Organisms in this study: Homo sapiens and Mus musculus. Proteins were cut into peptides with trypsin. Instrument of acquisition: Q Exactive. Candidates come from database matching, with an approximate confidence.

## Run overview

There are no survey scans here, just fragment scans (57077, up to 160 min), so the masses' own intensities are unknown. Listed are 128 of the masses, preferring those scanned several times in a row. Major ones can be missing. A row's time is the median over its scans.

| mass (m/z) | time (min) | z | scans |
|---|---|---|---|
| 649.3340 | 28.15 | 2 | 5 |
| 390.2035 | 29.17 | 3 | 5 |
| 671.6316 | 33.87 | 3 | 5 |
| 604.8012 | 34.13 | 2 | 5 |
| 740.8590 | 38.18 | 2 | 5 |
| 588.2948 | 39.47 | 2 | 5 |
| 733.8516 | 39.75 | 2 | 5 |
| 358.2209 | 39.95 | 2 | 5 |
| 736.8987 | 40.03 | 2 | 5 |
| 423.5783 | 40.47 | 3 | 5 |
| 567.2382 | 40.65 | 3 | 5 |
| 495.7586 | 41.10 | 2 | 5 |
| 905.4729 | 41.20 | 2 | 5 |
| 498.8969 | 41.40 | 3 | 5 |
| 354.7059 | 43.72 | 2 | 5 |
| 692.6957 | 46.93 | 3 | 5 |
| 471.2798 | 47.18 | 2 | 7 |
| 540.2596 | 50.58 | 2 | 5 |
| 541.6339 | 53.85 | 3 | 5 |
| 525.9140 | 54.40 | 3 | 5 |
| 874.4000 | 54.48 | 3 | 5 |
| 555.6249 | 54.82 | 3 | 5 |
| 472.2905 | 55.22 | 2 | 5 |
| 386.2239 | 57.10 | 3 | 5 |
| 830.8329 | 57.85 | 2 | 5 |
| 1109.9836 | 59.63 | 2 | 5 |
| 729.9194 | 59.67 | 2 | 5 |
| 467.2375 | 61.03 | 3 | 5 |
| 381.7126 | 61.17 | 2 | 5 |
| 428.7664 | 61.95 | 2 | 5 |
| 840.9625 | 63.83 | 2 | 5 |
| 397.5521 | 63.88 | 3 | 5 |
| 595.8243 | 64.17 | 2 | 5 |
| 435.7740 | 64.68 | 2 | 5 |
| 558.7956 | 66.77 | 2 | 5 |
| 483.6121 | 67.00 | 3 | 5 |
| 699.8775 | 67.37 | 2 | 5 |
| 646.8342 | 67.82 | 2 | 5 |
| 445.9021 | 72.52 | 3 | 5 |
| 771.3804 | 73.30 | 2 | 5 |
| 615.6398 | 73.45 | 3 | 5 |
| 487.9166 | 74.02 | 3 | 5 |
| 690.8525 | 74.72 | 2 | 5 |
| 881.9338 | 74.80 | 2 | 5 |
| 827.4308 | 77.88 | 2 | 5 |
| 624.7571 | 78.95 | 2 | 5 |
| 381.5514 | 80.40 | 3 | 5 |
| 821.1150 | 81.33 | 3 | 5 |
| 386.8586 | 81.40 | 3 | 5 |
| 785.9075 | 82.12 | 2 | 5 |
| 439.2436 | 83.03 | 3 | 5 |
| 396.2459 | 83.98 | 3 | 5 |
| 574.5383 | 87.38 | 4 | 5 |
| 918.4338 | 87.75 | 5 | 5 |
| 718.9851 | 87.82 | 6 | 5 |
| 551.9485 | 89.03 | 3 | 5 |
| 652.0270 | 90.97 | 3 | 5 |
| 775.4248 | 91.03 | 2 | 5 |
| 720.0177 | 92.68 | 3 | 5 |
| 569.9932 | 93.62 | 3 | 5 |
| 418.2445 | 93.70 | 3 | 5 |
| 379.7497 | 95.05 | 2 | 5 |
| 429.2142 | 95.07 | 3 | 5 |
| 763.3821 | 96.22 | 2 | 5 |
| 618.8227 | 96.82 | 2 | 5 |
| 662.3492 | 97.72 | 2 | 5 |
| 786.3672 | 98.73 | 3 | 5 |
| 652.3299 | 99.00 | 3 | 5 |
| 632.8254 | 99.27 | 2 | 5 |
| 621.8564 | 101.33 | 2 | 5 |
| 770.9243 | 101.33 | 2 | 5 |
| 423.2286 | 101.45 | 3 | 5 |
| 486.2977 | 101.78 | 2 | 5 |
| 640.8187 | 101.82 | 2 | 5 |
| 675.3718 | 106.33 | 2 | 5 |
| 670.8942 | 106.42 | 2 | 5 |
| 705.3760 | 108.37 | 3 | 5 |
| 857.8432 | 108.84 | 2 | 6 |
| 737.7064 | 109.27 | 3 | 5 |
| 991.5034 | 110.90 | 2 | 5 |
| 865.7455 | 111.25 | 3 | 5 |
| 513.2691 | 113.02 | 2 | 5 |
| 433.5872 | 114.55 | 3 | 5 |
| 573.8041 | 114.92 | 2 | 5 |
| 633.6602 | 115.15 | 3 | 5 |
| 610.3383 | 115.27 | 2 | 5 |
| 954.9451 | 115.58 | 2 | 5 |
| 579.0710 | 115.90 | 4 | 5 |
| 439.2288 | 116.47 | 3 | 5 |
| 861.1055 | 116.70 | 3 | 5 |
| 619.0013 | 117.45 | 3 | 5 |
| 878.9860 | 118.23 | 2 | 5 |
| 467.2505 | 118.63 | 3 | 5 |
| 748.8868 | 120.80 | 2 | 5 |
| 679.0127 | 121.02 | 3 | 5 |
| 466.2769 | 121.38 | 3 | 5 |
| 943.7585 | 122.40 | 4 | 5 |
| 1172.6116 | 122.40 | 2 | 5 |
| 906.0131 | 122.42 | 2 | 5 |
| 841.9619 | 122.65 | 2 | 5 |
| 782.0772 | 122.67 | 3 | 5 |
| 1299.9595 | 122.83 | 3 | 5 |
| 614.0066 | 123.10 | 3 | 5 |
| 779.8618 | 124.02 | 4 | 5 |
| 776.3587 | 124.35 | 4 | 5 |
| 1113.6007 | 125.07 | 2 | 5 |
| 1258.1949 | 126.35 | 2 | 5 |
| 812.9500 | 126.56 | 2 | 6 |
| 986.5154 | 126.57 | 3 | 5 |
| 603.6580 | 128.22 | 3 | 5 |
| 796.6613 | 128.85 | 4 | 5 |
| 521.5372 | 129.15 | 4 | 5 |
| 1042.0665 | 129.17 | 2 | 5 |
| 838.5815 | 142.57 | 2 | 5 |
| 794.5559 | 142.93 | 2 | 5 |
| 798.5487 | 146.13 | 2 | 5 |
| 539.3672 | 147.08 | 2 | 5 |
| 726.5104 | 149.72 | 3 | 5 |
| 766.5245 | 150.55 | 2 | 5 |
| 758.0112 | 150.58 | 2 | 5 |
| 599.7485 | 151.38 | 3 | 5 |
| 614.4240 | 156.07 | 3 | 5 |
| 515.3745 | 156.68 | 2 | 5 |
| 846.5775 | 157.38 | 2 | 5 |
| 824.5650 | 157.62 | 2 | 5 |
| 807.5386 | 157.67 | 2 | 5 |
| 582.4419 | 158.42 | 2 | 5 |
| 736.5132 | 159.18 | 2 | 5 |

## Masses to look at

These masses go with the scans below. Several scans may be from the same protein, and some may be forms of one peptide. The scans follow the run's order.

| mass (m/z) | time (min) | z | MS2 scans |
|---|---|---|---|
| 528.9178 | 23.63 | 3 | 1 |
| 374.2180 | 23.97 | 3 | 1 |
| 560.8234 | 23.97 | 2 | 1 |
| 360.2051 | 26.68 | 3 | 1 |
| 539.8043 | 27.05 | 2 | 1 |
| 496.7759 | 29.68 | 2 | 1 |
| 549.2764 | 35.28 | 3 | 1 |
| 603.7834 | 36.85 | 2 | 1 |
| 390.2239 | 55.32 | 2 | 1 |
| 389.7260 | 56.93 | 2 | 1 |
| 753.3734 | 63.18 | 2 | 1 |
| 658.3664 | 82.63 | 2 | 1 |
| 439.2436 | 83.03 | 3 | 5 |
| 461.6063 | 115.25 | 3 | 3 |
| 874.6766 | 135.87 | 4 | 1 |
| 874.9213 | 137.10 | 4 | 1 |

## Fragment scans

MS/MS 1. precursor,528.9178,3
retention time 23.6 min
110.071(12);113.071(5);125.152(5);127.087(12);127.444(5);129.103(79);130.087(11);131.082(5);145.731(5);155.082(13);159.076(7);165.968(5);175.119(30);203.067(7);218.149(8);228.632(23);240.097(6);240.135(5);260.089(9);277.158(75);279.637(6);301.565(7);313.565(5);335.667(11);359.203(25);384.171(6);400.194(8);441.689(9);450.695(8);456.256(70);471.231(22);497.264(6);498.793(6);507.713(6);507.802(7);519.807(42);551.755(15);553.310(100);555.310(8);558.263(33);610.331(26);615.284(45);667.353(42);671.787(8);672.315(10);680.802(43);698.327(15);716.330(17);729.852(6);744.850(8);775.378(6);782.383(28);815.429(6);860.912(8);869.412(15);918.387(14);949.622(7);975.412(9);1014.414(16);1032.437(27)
Peak labels: 175.119 y1 +R, 359.203 y3 +PS, 456.256 y4 +P, 228.632 y4++, 553.310 y5 +P, 277.158 y5++, 610.331 y6 +G, 667.353 y7 +G, 782.383 y8 +D, 869.412 y9 +S, 400.194 b4, 471.231 b5 +A, 558.263 b6 +S, 279.637 b6++, 615.284 b7 +G, 716.330 b8 +T, 918.387 b10 +SD, 975.412 b11 +G, 1032.437 b12 +G, 698.327 b8-H2O, 450.695 b10-H2O++, 1014.414 b12-H2O, 507.713 b12-H2O++, 127.087 GP-CO internal, 131.082 AS-CO internal, 155.082 GP internal, 159.076 AS internal, 203.067 SD internal, 260.089 SDG internal
Top hit: RGGEASGTSDGGPPPSR, probability 99%
From: Segment polarity protein dishevelled homolog DVL-2 (DVL2, O14641)

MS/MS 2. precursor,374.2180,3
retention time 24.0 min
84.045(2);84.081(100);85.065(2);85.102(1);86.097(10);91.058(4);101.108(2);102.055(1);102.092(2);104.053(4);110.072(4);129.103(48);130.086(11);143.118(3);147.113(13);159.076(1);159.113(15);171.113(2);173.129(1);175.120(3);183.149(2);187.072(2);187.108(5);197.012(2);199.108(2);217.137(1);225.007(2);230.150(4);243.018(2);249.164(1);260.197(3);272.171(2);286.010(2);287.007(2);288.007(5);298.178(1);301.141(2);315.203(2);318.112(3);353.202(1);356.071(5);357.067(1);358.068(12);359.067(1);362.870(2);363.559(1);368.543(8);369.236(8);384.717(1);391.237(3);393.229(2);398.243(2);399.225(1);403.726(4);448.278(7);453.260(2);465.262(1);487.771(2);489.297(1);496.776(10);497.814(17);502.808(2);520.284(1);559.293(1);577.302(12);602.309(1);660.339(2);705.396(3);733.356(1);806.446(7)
Peak labels: 147.113 y1 +K, 260.197 y2 +L, 391.237 y3 +M, 520.284 y4 +E, 577.302 y5 +G, 705.396 y6 +K, 353.202 y6++, 806.446 y7 +T, 403.726 y7++, 453.260 y8++ +V, 496.776 y9++ +S, 315.203 b3 +KSV, 487.771 b9++, 129.103 y1-H2O, 130.086 y1-NH3, 559.293 y5-H2O, 199.108 b2-NH3, 298.178 b3-NH3, 398.243 b4-H2O, 399.225 b4-NH3, 101.108 a1, 368.543 precursor-NH3+++, 318.112 GEM internal, 84.045 immonium E-H2O, 84.081 immonium K-NH3, 86.097 immonium L/I, 102.055 immonium E, 104.053 immonium M
Top hit: KSVTKGEMLK, probability 99%
From: Melanoma-associated antigen B2 (MAGEB2, O15479)

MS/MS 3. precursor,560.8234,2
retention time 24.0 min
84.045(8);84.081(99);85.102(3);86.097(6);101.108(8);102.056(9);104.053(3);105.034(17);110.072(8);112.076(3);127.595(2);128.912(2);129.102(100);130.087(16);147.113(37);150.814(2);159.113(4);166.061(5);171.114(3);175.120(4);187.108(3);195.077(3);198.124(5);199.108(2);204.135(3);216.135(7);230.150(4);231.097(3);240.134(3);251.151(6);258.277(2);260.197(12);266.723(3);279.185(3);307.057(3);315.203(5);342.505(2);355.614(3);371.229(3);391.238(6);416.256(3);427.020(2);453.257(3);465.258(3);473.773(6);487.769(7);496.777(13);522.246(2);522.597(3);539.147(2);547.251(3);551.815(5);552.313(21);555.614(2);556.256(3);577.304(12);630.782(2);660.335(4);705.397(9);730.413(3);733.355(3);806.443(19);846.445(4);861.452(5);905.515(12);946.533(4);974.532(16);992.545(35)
The same neutral mass as scan 2, in a different charge state and at about the same time. The peaks in common include scan 2's y1, y2, y3, y5, y6, y7, y8++ and y9++.
Peak labels: 147.113 y1 +K, 260.197 y2 +L, 391.238 y3 +M, 577.304 y5 +GE, 705.397 y6 +K, 806.443 y7 +T, 905.515 y8 +V, 453.257 y8++, 992.545 y9 +S, 496.777 y9++, 216.135 b2 +KS, 315.203 b3 +V, 416.256 b4 +T, 730.413 b7 +KGE, 861.452 b8 +M, 974.532 b9 +L, 487.769 b9++, 129.102 y1-H2O, 130.087 y1-NH3, 198.124 b2-H2O, 199.108 b2-NH3, 101.108 a1, 551.815 precursor-H2O++, 552.313 precursor-NH3++, 159.113 SV-CO internal, 187.108 SV internal, 230.150 TK internal, 84.045 immonium E-H2O, 84.081 immonium K-NH3, 86.097 immonium L/I, 102.056 immonium E, 104.053 immonium M
Top hit: KSVTKGEMLK, probability 99%
From: Melanoma-associated antigen B2 (MAGEB2, O15479)

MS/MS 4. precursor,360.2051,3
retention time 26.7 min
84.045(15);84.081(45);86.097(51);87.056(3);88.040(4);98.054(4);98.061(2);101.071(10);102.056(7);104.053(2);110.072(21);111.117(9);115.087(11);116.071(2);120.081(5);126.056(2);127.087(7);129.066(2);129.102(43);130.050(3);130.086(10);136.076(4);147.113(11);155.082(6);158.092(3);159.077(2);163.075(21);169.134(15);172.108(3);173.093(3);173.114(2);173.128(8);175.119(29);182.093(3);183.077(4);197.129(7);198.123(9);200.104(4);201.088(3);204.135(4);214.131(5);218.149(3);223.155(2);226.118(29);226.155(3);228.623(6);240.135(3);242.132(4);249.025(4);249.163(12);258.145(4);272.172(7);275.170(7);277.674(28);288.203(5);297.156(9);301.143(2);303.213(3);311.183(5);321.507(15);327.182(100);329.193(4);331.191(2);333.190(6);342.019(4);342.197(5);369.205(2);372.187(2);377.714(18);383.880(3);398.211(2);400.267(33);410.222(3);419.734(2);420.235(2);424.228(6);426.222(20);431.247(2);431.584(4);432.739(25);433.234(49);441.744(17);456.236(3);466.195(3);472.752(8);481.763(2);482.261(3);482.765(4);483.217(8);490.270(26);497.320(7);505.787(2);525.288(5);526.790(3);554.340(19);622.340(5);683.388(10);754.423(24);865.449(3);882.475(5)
Peak labels: 175.119 y1 +R, 303.213 y2 +K, 400.267 y3 +P, 497.320 y4 +P, 249.163 y4++, 554.340 y5 +G, 277.674 y5++, 683.388 y6 +E, 342.197 y6++, 754.423 y7 +A, 377.714 y7++, 882.475 y8 +Q, 441.744 y8++, 490.270 y9++ +P, 327.182 y9+++, 197.129 b2 +VP, 158.092 y1-NH3, 333.190 y6-H2O++, 865.449 y8-NH3, 432.739 y8-H2O++, 433.234 y8-NH3++, 169.134 a2, 297.156 PQA internal, 483.217 PQAEG internal, 84.045 immonium E-H2O, 84.081 immonium K-NH3, 101.071 immonium Q, 102.056 immonium E
Top hit: VPQAEGPPKR, probability 99%
From: Protein scribble homolog (SCRIB, Q14160)

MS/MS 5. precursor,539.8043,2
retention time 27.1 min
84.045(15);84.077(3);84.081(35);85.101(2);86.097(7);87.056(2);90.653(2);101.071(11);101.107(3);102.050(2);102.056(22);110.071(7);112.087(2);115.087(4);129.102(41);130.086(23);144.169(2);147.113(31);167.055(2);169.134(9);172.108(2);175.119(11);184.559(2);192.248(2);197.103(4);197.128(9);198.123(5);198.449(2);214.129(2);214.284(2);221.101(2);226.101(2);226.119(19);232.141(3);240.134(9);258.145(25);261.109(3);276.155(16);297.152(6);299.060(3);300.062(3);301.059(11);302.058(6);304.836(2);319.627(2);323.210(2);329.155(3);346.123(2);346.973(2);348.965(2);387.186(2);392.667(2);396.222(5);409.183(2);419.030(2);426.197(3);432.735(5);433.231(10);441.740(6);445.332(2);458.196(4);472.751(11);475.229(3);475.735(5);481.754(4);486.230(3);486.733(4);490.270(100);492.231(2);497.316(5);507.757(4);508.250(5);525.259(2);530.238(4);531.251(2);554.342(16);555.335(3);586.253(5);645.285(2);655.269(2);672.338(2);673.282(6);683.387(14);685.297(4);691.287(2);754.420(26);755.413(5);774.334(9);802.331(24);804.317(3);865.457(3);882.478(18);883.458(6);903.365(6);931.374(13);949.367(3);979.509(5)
Same neutral mass as scan 4, in a different charge state and at about the same time. Recurring here: that scan's y1, y4, y5, y6, y7, y8, y8++ and y9++.
Peak labels: 175.119 y1 +R, 497.316 y4 +PPK, 554.342 y5 +G, 683.387 y6 +E, 754.420 y7 +A, 882.478 y8 +Q, 441.740 y8++, 490.270 y9++ +P, 197.128 b2 +VP, 396.222 b4 +QA, 525.259 b5 +E, 865.457 y8-NH3, 432.735 y8-H2O++, 433.231 y8-NH3++, 481.754 y9-NH3++, 169.134 a2, 426.197 PQAE internal, 84.045 immonium E-H2O, 84.081 immonium K-NH3, 101.071 immonium Q, 101.107 immonium K, 102.056 immonium E, 112.087 immonium R-NH3
Top hit: VPQAEGPPKR, probability 99%
From: Protein scribble homolog (SCRIB, Q14160)

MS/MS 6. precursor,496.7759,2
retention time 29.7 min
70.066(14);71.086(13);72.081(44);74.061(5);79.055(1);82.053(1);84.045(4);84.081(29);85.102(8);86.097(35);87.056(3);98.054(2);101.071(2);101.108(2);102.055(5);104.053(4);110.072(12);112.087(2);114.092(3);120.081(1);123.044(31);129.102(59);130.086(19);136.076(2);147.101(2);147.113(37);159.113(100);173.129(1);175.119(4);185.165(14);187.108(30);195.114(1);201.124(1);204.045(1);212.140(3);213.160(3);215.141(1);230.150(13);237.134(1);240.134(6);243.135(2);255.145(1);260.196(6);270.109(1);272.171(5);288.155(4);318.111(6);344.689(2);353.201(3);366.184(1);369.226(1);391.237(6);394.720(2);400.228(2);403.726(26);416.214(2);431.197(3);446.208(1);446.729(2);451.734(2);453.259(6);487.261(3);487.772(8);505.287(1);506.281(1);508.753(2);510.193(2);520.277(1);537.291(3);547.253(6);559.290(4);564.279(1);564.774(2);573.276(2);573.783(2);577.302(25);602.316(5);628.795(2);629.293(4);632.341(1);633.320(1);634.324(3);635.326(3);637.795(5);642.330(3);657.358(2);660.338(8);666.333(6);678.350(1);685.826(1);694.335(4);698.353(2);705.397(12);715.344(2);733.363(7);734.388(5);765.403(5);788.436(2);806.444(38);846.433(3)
Compared with scan 2, this peptide measures about 128.09 Da lighter. Shared peaks include that scan's y3, y4, y5, y6, y6++, y7, y7++ and y8++. Shifted by that mass: that scan's b3 to 187.108 (b2 here).
Peak labels: 147.113 y1 +K, 260.196 y2 +L, 391.237 y3 +M, 520.277 y4 +E, 577.302 y5 +G, 705.397 y6 +K, 353.201 y6++, 806.444 y7 +T, 403.726 y7++, 453.259 y8++ +V, 187.108 b2 +SV, 288.155 b3 +T, 602.316 b6 +KGE, 846.433 b8 +ML, 129.102 y1-H2O, 130.086 y1-NH3, 559.290 y5-H2O, 344.689 y6-NH3++, 788.436 y7-H2O, 394.720 y7-H2O++, 715.344 b7-H2O, 159.113 a2, 487.772 precursor-H2O++, 173.129 VT-CO internal, 201.124 VT internal, 212.140 TK-H2O internal, 230.150 TK internal, 318.111 GEM internal, 416.214 TKGE internal, 431.197 GEML internal, 446.208 KGEM internal, 72.081 immonium V, 74.061 immonium T, 84.045 immonium E-H2O, 84.081 immonium K-NH3, 86.097 immonium L/I, 101.108 immonium K, 102.055 immonium E, 104.053 immonium M
Top hit: SVTKGEMLK, probability 99%
From: Melanoma-associated antigen B2 (MAGEB2, O15479)

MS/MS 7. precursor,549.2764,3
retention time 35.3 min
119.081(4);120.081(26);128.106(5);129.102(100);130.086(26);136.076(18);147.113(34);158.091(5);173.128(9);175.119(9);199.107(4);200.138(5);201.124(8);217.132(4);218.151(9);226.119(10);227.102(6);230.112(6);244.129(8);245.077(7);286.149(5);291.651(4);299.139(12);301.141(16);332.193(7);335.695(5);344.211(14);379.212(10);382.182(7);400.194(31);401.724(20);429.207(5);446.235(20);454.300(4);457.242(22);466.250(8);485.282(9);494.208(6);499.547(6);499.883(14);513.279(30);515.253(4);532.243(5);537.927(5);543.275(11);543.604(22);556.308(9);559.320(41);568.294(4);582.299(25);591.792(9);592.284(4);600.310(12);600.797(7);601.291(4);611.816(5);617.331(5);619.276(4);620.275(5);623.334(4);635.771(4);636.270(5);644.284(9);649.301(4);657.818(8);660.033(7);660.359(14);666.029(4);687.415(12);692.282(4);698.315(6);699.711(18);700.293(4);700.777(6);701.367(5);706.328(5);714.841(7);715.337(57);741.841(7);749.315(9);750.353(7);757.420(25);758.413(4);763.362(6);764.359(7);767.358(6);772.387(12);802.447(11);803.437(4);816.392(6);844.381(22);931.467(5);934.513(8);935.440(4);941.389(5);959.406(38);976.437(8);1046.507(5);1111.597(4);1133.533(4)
Peak labels: 147.113 y1 +K, 218.151 y2 +A, 332.193 y3 +N, 446.235 y4 +N, 559.320 y5 +L, 687.415 y6 +K, 344.211 y6++, 802.447 y7 +D, 401.724 y7++, 466.250 y8++ +E, 1046.507 y9 +D, 1133.533 y10 +S, 286.149 b2 +RE, 400.194 b3 +N, 513.279 b4 +L, 600.310 b5 +S, 715.337 b6 +D, 844.381 b7 +E, 959.406 b8 +D, 600.797 b10++ +KL, 657.818 b11++ +N, 714.841 b12++ +N, 750.353 b13++ +A, 129.102 y1-H2O, 130.086 y1-NH3, 200.138 y2-H2O, 201.124 y2-NH3, 429.207 y4-NH3, 335.695 y6-NH3++, 457.242 y8-H2O++, 382.182 b3-H2O, 582.299 b5-H2O, 291.651 b5-H2O++, 698.315 b6-NH3, 941.389 b8-H2O, 591.792 b10-H2O++, 592.284 b10-NH3++, 649.301 b11-NH3++, 706.328 b12-NH3++, 741.841 b13-NH3++, 485.282 a4, 543.275 precursor-H2O+++, 543.604 precursor-NH3+++, 244.129 DK internal, 245.077 DE internal
Top hit: RENLSDEDKLNNAK, probability 99%
From: Plastin-1 (PLS1, Q14651)

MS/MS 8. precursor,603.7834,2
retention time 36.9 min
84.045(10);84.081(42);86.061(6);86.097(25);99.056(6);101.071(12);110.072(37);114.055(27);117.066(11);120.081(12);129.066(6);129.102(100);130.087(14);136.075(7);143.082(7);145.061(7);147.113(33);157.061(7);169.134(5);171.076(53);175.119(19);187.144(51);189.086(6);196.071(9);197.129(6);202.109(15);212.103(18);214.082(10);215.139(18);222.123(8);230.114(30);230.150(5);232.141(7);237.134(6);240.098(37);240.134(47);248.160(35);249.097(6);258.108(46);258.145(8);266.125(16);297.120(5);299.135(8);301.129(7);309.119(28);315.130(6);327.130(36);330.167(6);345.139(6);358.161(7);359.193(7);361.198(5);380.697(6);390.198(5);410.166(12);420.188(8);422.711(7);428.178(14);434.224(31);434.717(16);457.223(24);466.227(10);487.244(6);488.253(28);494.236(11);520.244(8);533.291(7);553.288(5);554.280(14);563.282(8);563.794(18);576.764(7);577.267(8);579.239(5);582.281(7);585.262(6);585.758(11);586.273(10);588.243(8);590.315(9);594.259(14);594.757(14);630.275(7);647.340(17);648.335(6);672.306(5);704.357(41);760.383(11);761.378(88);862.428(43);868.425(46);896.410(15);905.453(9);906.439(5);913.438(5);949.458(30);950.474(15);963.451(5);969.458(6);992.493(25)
Peak labels: 147.113 y1 +K, 248.160 y2 +T, 434.224 y4 +GE, 533.291 y5 +V, 590.315 y6 +G, 647.340 y7 +G, 704.357 y8 +G, 761.378 y9 +G, 862.428 y10 +T, 949.458 y11 +S, 114.055 b1 +(+42.01)-A, 171.076 b2 +G, 258.108 b3 +S, 345.139 b4 +S, 129.102 y1-H2O, 130.087 y1-NH3, 230.150 y2-H2O, 359.193 y3-H2O, 422.711 y10-H2O++, 466.227 y11-H2O++, 240.098 b3-H2O, 327.130 b4-H2O, 428.178 b5-H2O, 86.061 a1, 143.082 a2, 230.114 a3, 84.045 immonium E-H2O, 84.081 immonium K-NH3
Top hit: (+42.01)-AGSSTGGGGVGETK, probability 99%
From: Segment polarity protein dishevelled homolog DVL-2 (DVL2, O14641)

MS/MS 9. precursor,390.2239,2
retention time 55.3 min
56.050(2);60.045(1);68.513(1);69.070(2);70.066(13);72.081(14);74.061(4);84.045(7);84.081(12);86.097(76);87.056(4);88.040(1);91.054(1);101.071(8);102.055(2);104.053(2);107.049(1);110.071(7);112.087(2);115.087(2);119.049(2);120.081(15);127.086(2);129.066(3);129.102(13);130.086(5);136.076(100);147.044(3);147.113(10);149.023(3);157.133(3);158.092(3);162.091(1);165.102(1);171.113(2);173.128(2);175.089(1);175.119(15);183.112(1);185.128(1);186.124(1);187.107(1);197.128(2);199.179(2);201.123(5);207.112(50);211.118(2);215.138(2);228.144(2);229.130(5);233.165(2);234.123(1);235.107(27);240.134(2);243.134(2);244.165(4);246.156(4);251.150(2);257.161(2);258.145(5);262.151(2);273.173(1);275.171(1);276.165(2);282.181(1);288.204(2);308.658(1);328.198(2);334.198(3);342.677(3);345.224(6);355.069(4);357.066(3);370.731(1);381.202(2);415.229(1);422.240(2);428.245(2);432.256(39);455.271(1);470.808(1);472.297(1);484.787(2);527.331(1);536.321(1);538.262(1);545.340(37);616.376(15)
Peak labels: 175.119 y1 +R, 246.156 y2 +A, 345.224 y3 +V, 432.256 y4 +S, 545.340 y5 +I, 273.173 y5++, 616.376 y6 +A, 235.107 b2 +YA, 158.092 y1-NH3, 228.144 y2-H2O, 229.130 y2-NH3, 328.198 y3-NH3, 415.229 y4-NH3, 527.331 y5-H2O, 207.112 a2, 157.133 AI-CO internal, 171.113 VA internal, 173.128 IS-CO internal, 183.112 IS-H2O internal, 185.128 AI internal, 187.107 SV internal, 201.123 IS internal, 240.134 SVA-H2O internal, 258.145 SVA internal, 60.045 immonium S, 72.081 immonium V, 86.097 immonium L/I, 112.087 immonium R-NH3, 136.076 immonium Y
Top hit: YAISVAR, probability 99%
From: Plastin-1 (PLS1, Q14651)

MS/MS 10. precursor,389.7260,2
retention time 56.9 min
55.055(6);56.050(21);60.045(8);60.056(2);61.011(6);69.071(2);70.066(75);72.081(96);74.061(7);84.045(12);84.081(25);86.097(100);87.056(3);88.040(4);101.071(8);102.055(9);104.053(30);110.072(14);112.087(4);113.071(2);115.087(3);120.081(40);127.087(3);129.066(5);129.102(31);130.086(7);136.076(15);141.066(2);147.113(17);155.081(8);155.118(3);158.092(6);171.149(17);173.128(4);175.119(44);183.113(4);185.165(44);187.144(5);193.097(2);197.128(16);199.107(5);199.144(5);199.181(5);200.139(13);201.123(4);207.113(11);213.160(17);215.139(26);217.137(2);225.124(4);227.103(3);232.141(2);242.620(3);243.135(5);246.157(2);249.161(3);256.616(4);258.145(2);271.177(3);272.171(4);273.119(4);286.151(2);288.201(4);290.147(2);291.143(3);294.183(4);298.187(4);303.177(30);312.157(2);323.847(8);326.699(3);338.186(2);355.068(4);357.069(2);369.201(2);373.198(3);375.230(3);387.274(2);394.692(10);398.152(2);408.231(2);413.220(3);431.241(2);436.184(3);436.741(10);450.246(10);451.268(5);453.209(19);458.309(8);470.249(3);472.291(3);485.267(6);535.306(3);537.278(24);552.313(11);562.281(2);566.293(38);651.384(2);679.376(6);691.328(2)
Peak labels: 147.113 y1 +K, 294.183 y2 +F, 566.293 y5 +GTN, 679.376 y6 +L, 213.160 b2 +VL, 485.267 b5 +GTN, 129.102 y1-H2O, 130.086 y1-NH3, 185.165 a2, 273.119 GTN internal, 72.081 immonium V, 74.061 immonium T, 84.081 immonium K-NH3, 86.097 immonium L/I, 87.056 immonium N, 120.081 immonium F
Top hit: VLGTNFK, probability 98%
From: LCN6 isoform beta (Lcn6, G8XSM1, Mus musculus)

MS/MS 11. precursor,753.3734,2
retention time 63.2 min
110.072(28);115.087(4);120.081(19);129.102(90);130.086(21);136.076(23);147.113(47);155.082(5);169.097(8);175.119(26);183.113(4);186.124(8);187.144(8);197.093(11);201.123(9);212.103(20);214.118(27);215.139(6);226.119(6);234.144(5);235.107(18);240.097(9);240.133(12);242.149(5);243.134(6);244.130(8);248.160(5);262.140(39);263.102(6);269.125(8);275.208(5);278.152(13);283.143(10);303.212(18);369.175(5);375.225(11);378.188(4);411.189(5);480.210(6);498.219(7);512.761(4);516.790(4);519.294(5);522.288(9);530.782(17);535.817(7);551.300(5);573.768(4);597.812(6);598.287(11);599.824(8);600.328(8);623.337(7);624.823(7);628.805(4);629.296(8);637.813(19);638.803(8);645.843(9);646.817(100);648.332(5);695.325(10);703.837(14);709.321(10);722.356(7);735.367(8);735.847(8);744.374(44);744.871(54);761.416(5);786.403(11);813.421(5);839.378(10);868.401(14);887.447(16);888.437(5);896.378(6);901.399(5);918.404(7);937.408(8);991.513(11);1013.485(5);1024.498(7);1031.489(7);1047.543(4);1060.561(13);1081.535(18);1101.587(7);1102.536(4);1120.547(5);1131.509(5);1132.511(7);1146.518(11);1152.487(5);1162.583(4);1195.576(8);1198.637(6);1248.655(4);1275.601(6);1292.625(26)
Peak labels: 147.113 y1 +K, 262.140 y2 +D, 375.225 y3 +I, 522.288 y4 +F, 623.337 y5 +T, 786.403 y6 +Y, 887.447 y7 +T, 1024.498 y8 +H, 512.761 y8++, 1081.535 y9 +G, 1195.576 y10 +N, 598.287 y10++, 1292.625 y11 +P, 646.817 y11++, 703.837 y12++ +N, 214.118 b2 +VN, 1131.509 b10, 129.102 y1-H2O, 130.086 y1-NH3, 244.130 y2-H2O, 1275.601 y11-NH3, 637.813 y11-H2O++, 695.325 y12-NH3++, 197.093 b2-NH3, 186.124 a2, 744.374 precursor-H2O++, 744.871 precursor-NH3++, 212.103 NP internal, 269.125 PNG internal, 110.072 immonium H, 120.081 immonium F, 136.076 immonium Y
Top hit: VNPNGHTYTFIDK, probability 99%
From: Melanoma-associated antigen B2 (MAGEB2, O15479)

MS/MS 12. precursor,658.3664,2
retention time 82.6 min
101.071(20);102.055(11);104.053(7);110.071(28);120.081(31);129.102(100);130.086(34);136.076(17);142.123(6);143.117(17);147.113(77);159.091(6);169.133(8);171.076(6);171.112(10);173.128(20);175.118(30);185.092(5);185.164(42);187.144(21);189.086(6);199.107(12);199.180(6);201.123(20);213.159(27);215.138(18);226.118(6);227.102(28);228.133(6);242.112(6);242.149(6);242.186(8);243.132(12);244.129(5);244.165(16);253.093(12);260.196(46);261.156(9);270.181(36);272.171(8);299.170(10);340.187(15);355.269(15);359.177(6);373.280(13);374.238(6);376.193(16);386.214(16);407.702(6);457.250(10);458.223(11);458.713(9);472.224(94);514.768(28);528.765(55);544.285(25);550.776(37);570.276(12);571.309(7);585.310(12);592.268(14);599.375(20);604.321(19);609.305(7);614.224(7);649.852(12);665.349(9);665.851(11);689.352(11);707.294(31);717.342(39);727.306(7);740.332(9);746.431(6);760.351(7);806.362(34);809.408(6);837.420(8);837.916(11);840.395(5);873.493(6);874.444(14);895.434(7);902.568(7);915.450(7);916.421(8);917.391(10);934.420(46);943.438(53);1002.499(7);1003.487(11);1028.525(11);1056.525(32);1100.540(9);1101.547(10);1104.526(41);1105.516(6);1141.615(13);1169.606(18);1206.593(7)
Peak labels: 147.113 y1 +K, 260.196 y2 +L, 373.280 y3 +I, 599.375 y5 +PE, 570.276 b4, 717.342 b5 +F, 359.177 b5++, 407.702 b6++ +P, 943.438 b7 +E, 472.224 b7++, 1056.525 b8 +I, 528.765 b8++, 1169.606 b9 +L, 585.310 b9++, 129.102 y1-H2O, 130.086 y1-NH3, 242.186 y2-H2O, 355.269 y3-H2O, 689.352 a5, 915.450 a7, 1028.525 a8, 1141.615 a9, 649.852 precursor-NH3++, 340.187 PEI internal, 102.055 immonium E, 110.071 immonium H, 120.081 immonium F
Top hit: FREHFPEILK, probability 90%
From: Melanoma-associated antigen B2 (MAGEB2, O15479)
Probably co-isolated: VLGIQVDTDGSGR/2 at m/z 658.84, with 175.118 y1, 213.159 b2, 270.181 b3, 376.193 y4, 592.268 y6, 707.294 y7, 806.362 y8, 934.420 y9, 1104.526 y11

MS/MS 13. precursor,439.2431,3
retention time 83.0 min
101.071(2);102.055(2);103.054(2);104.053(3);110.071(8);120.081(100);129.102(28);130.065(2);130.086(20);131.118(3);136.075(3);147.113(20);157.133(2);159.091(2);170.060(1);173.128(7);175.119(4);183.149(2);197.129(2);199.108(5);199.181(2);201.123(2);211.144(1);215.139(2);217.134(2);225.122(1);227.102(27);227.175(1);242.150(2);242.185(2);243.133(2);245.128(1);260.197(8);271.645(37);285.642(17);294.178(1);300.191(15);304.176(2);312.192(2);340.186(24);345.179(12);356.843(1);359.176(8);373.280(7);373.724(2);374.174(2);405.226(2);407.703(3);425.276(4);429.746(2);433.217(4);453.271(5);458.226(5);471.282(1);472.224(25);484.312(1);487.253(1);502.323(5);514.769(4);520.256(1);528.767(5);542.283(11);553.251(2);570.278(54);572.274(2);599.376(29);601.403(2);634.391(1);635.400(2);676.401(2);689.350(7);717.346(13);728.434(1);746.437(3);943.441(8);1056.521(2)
Same neutral mass as scan 12, at another charge and at about the same time. Shared peaks include that scan's b7, b7++, b8, b8++, y1, y2, y3 and y5.
Peak labels: 147.113 y1 +K, 260.197 y2 +L, 373.280 y3 +I, 502.323 y4 +E, 599.376 y5 +P, 300.191 y5++, 746.437 y6 +F, 373.724 y6++, 304.176 b2 +FR, 433.217 b3 +E, 570.278 b4 +H, 285.642 b4++, 717.346 b5 +F, 359.176 b5++, 407.703 b6++ +P, 943.441 b7 +E, 472.224 b7++, 1056.521 b8 +I, 528.767 b8++, 129.102 y1-H2O, 130.086 y1-NH3, 242.185 y2-H2O, 484.312 y4-H2O, 728.434 y6-H2O, 553.251 b4-NH3, 520.256 b8-NH3++, 405.226 a3, 542.283 a4, 689.350 a5, 199.108 PE-CO internal, 199.181 IL-CO internal, 215.139 EI-CO internal, 217.134 FP-CO internal, 225.122 EI-H2O internal, 227.102 PE internal, 227.175 IL internal, 243.133 EI internal, 245.128 FP internal, 340.186 PEI internal, 453.271 PEIL internal, 487.253 FPEI internal, 102.055 immonium E, 110.071 immonium H, 120.081 immonium F
Top hit: FREHFPEILK, probability 99%
From: Melanoma-associated antigen B2 (MAGEB2, O15479)

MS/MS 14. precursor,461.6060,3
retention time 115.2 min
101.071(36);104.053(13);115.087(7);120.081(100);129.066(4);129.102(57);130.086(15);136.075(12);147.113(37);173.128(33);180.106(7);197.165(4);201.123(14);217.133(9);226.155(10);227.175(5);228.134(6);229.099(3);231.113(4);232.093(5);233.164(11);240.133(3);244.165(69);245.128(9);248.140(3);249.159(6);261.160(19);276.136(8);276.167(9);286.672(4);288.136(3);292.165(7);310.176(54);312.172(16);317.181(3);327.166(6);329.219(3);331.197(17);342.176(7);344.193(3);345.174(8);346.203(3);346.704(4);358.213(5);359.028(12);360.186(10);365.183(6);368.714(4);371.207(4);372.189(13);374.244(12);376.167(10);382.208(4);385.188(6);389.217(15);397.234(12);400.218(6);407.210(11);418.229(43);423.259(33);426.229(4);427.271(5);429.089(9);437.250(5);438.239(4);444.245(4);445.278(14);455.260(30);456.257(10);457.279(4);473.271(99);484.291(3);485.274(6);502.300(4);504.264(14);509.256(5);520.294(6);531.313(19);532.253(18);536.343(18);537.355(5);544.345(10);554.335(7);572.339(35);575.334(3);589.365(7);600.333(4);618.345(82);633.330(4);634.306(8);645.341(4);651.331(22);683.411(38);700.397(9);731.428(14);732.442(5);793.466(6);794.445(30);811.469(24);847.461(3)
Peak labels: 147.113 y1 +K, 310.176 y2 +Y, 423.259 y3 +L, 536.343 y4 +L, 683.411 y5 +F, 811.469 y6 +Q, 360.186 b4, 473.271 b5 +L, 572.339 b6 +V, 286.672 b6++, 700.397 b7 +Q, 847.461 b8 +F, 129.102 y1-H2O, 130.086 y1-NH3, 292.165 y2-H2O, 794.445 y6-NH3, 575.334 y10-H2O++, 342.176 b4-H2O, 455.260 b5-H2O, 228.134 b5-H2O++, 445.278 a5, 544.345 a6, 232.093 SGS internal, 345.174 SGSL internal, 374.244 FLL internal, 389.217 QFL internal, 502.300 QFLL internal, 101.071 immonium Q, 120.081 immonium F, 136.075 immonium Y
Top hit: KSGSLVQFLLYK, probability 99%
From: Melanoma-associated antigen B2 (MAGEB2, O15479)
Probably co-isolated: FKMPFLSISSPK/3 at m/z 461.26, with 244.165 y2, 276.167 b2, 331.197 y3, 407.210 b3, 418.229 y4, 504.264 b4, 531.313 y5, 618.345 y6, 651.331 b5, 731.428 y7

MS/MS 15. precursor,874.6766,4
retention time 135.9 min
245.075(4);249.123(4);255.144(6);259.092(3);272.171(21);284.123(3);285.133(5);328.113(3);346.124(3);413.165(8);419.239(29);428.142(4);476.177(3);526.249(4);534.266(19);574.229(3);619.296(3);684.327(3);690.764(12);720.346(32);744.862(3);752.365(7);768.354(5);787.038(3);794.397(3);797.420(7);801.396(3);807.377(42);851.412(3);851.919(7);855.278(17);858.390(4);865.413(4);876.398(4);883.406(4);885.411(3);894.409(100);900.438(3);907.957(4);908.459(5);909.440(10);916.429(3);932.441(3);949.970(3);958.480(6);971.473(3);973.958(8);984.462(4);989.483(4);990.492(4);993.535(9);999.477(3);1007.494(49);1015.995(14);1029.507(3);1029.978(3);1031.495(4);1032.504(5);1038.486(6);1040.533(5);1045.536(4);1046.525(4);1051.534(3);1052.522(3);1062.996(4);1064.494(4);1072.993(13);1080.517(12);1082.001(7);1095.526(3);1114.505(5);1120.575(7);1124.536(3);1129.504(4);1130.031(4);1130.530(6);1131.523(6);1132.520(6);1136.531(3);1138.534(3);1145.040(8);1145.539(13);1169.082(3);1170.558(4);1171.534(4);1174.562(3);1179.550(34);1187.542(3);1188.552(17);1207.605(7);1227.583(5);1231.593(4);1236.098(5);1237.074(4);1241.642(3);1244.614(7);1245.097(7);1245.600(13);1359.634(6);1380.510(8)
Peak labels: 272.171 y2 +PR, 419.239 y3 +F, 534.266 y4 +D, 807.377 y6 +SW, 894.409 y7 +S, 1007.494 y8 +L, 1120.575 y9 +L, 1207.605 y10 +S, 619.296 b6, 720.346 b7 +T, 883.406 b8 +Y, 984.462 b9 +T, 1131.523 b10 +F, 1244.614 b11 +I, 1359.634 b12 +D, 851.412 b15++ +KVD, 907.957 b16++ +L, 958.480 b17++ +T, 1015.995 b18++ +D, 1080.517 b19++ +E, 1145.040 b20++ +E, 1188.552 b21++ +S, 1245.097 b22++ +L, 255.144 y2-NH3, 876.398 y7-H2O, 989.483 y8-H2O, 1174.562 y20-NH3++, 1114.505 b10-NH3, 1227.583 b11-NH3, 949.970 b17-NH3++, 1136.531 b20-NH3++, 1179.550 b21-H2O++, 1236.098 b22-H2O++, 245.075 DE internal, 249.123 TF internal, 259.092 EE internal, 328.113 TDE-H2O internal, 346.124 TDE internal, 476.177 SSWD internal, 851.919 b15++ isotope, 908.459 b16++ isotope, 990.492 y8-H2O isotope, 1132.520 b10 isotope, 1145.539 b20++ isotope, 1245.600 b22++ isotope
Top hit: VNPNGHTYTFIDKVDLTDEESLLSSWDFPR, probability 99%
From: Melanoma-associated antigen B2 (MAGEB2, O15479)

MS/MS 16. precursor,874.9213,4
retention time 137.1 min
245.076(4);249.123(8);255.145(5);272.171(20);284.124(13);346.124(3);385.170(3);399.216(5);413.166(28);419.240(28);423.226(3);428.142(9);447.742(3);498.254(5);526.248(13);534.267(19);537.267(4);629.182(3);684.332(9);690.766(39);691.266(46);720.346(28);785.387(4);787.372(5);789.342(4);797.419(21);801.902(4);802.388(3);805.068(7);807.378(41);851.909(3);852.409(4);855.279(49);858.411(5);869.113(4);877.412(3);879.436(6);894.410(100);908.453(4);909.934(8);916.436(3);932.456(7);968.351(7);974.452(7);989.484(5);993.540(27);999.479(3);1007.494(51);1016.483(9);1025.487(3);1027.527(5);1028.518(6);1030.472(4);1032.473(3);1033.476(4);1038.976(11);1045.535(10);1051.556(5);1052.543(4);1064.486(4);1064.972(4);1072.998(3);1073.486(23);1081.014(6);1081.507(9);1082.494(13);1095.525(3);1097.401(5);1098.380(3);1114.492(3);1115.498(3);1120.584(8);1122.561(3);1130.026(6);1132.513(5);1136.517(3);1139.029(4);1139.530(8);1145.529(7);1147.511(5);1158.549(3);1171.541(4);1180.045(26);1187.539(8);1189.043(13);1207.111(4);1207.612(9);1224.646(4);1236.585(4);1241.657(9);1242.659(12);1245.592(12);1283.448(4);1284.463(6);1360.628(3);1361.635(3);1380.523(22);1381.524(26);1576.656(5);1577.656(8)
Relative to scan 15, the neutral mass is about 0.98 Da heavier. Recurring here: that scan's y2, y3, y4, y6, y7, y8, y9 and y10. Moved by the same mass, divided by the ion's charge: that scan's b10 to 1132.513, b11 to 1245.592, b12 to 1360.628, b15++ to 851.909, b16++ to 908.453.
Peak labels: 272.171 y2 +PR, 419.240 y3 +F, 534.267 y4 +D, 720.346 y5 +W, 807.378 y6 +S, 894.410 y7 +S, 1007.494 y8 +L, 1120.584 y9 +L, 1207.612 y10 +S, 1132.513 b10, 1245.592 b11 +I, 1360.628 b12 +D, 851.909 b15++ +KVD, 908.453 b16++ +L, 1016.483 b18++ +TD, 1081.014 b19++ +E, 1145.529 b20++ +E, 1189.043 b21++ +S, 255.145 y2-NH3, 989.484 y8-H2O, 1114.492 b10-H2O, 785.387 b14-H2O++, 1136.517 b20-H2O++, 1180.045 b21-H2O++, 1236.585 b22-H2O++, 346.124 TDE internal, 852.409 b15++ isotope, 1081.507 b19++ isotope, 1115.498 b10-H2O isotope, 1361.635 b12 isotope
Top hit: VNPN(+0.98)GHTYTFIDKVDLTDEESLLSSWDFPR, probability 75% / VN(+0.98)PNGHTYTFIDKVDLTDEESLLSSWDFPR, probability 20%
From: Melanoma-associated antigen B2 (MAGEB2, O15479)

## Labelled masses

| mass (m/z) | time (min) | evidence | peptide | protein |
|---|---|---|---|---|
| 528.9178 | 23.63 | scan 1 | RGGEASGTSDGGPPPSR | DVL2 |
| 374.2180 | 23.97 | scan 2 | KSVTKGEMLK | MAGEB2 |
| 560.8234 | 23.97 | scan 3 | KSVTKGEMLK | MAGEB2 |
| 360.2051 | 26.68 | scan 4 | VPQAEGPPKR | SCRIB |
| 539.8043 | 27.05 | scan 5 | VPQAEGPPKR | SCRIB |
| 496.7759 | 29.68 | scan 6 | SVTKGEMLK | MAGEB2 |
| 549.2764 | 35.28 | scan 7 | RENLSDEDKLNNAK | PLS1 |
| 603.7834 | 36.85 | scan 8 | (+42.01)-AGSSTGGGGVGETK | DVL2 |
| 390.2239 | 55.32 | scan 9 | YAISVAR | PLS1 |
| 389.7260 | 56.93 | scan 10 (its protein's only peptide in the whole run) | VLGTNFK | Lcn6 (rests on one peptide) |
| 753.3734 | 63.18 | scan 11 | VNPNGHTYTFIDK | MAGEB2 |
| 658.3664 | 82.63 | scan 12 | FREHFPEILK | MAGEB2 |
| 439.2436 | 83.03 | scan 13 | FREHFPEILK | MAGEB2 |
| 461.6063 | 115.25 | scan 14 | KSGSLVQFLLYK | MAGEB2 |
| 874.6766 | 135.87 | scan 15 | VNPNGHTYTFIDKVDLTDEESLLSSWDFPR | MAGEB2 |
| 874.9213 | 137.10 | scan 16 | VNPN(+0.98)GHTYTFIDKVDLTDEESLLSSWDFPR (site uncertain) | MAGEB2 |

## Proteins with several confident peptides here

- Scans 1 and 8: 2 peptides of Segment polarity protein dishevelled homolog DVL-2 (DVL2, O14641). These scans cover residues 2-15 and 633-649 of its 736 residues.
- Scans 2, 3, 6, 11, 12, 13, 14, 15 and 16: 6 peptides of Melanoma-associated antigen B2 (MAGEB2, O15479). These scans cover residues 114-125, 130-139, 145-154 and 171-200 of its 319 residues.
- Scans 7 and 9: 2 peptides of Plastin-1 (PLS1, Q14651). These scans cover residues 572-592 of its 629 residues.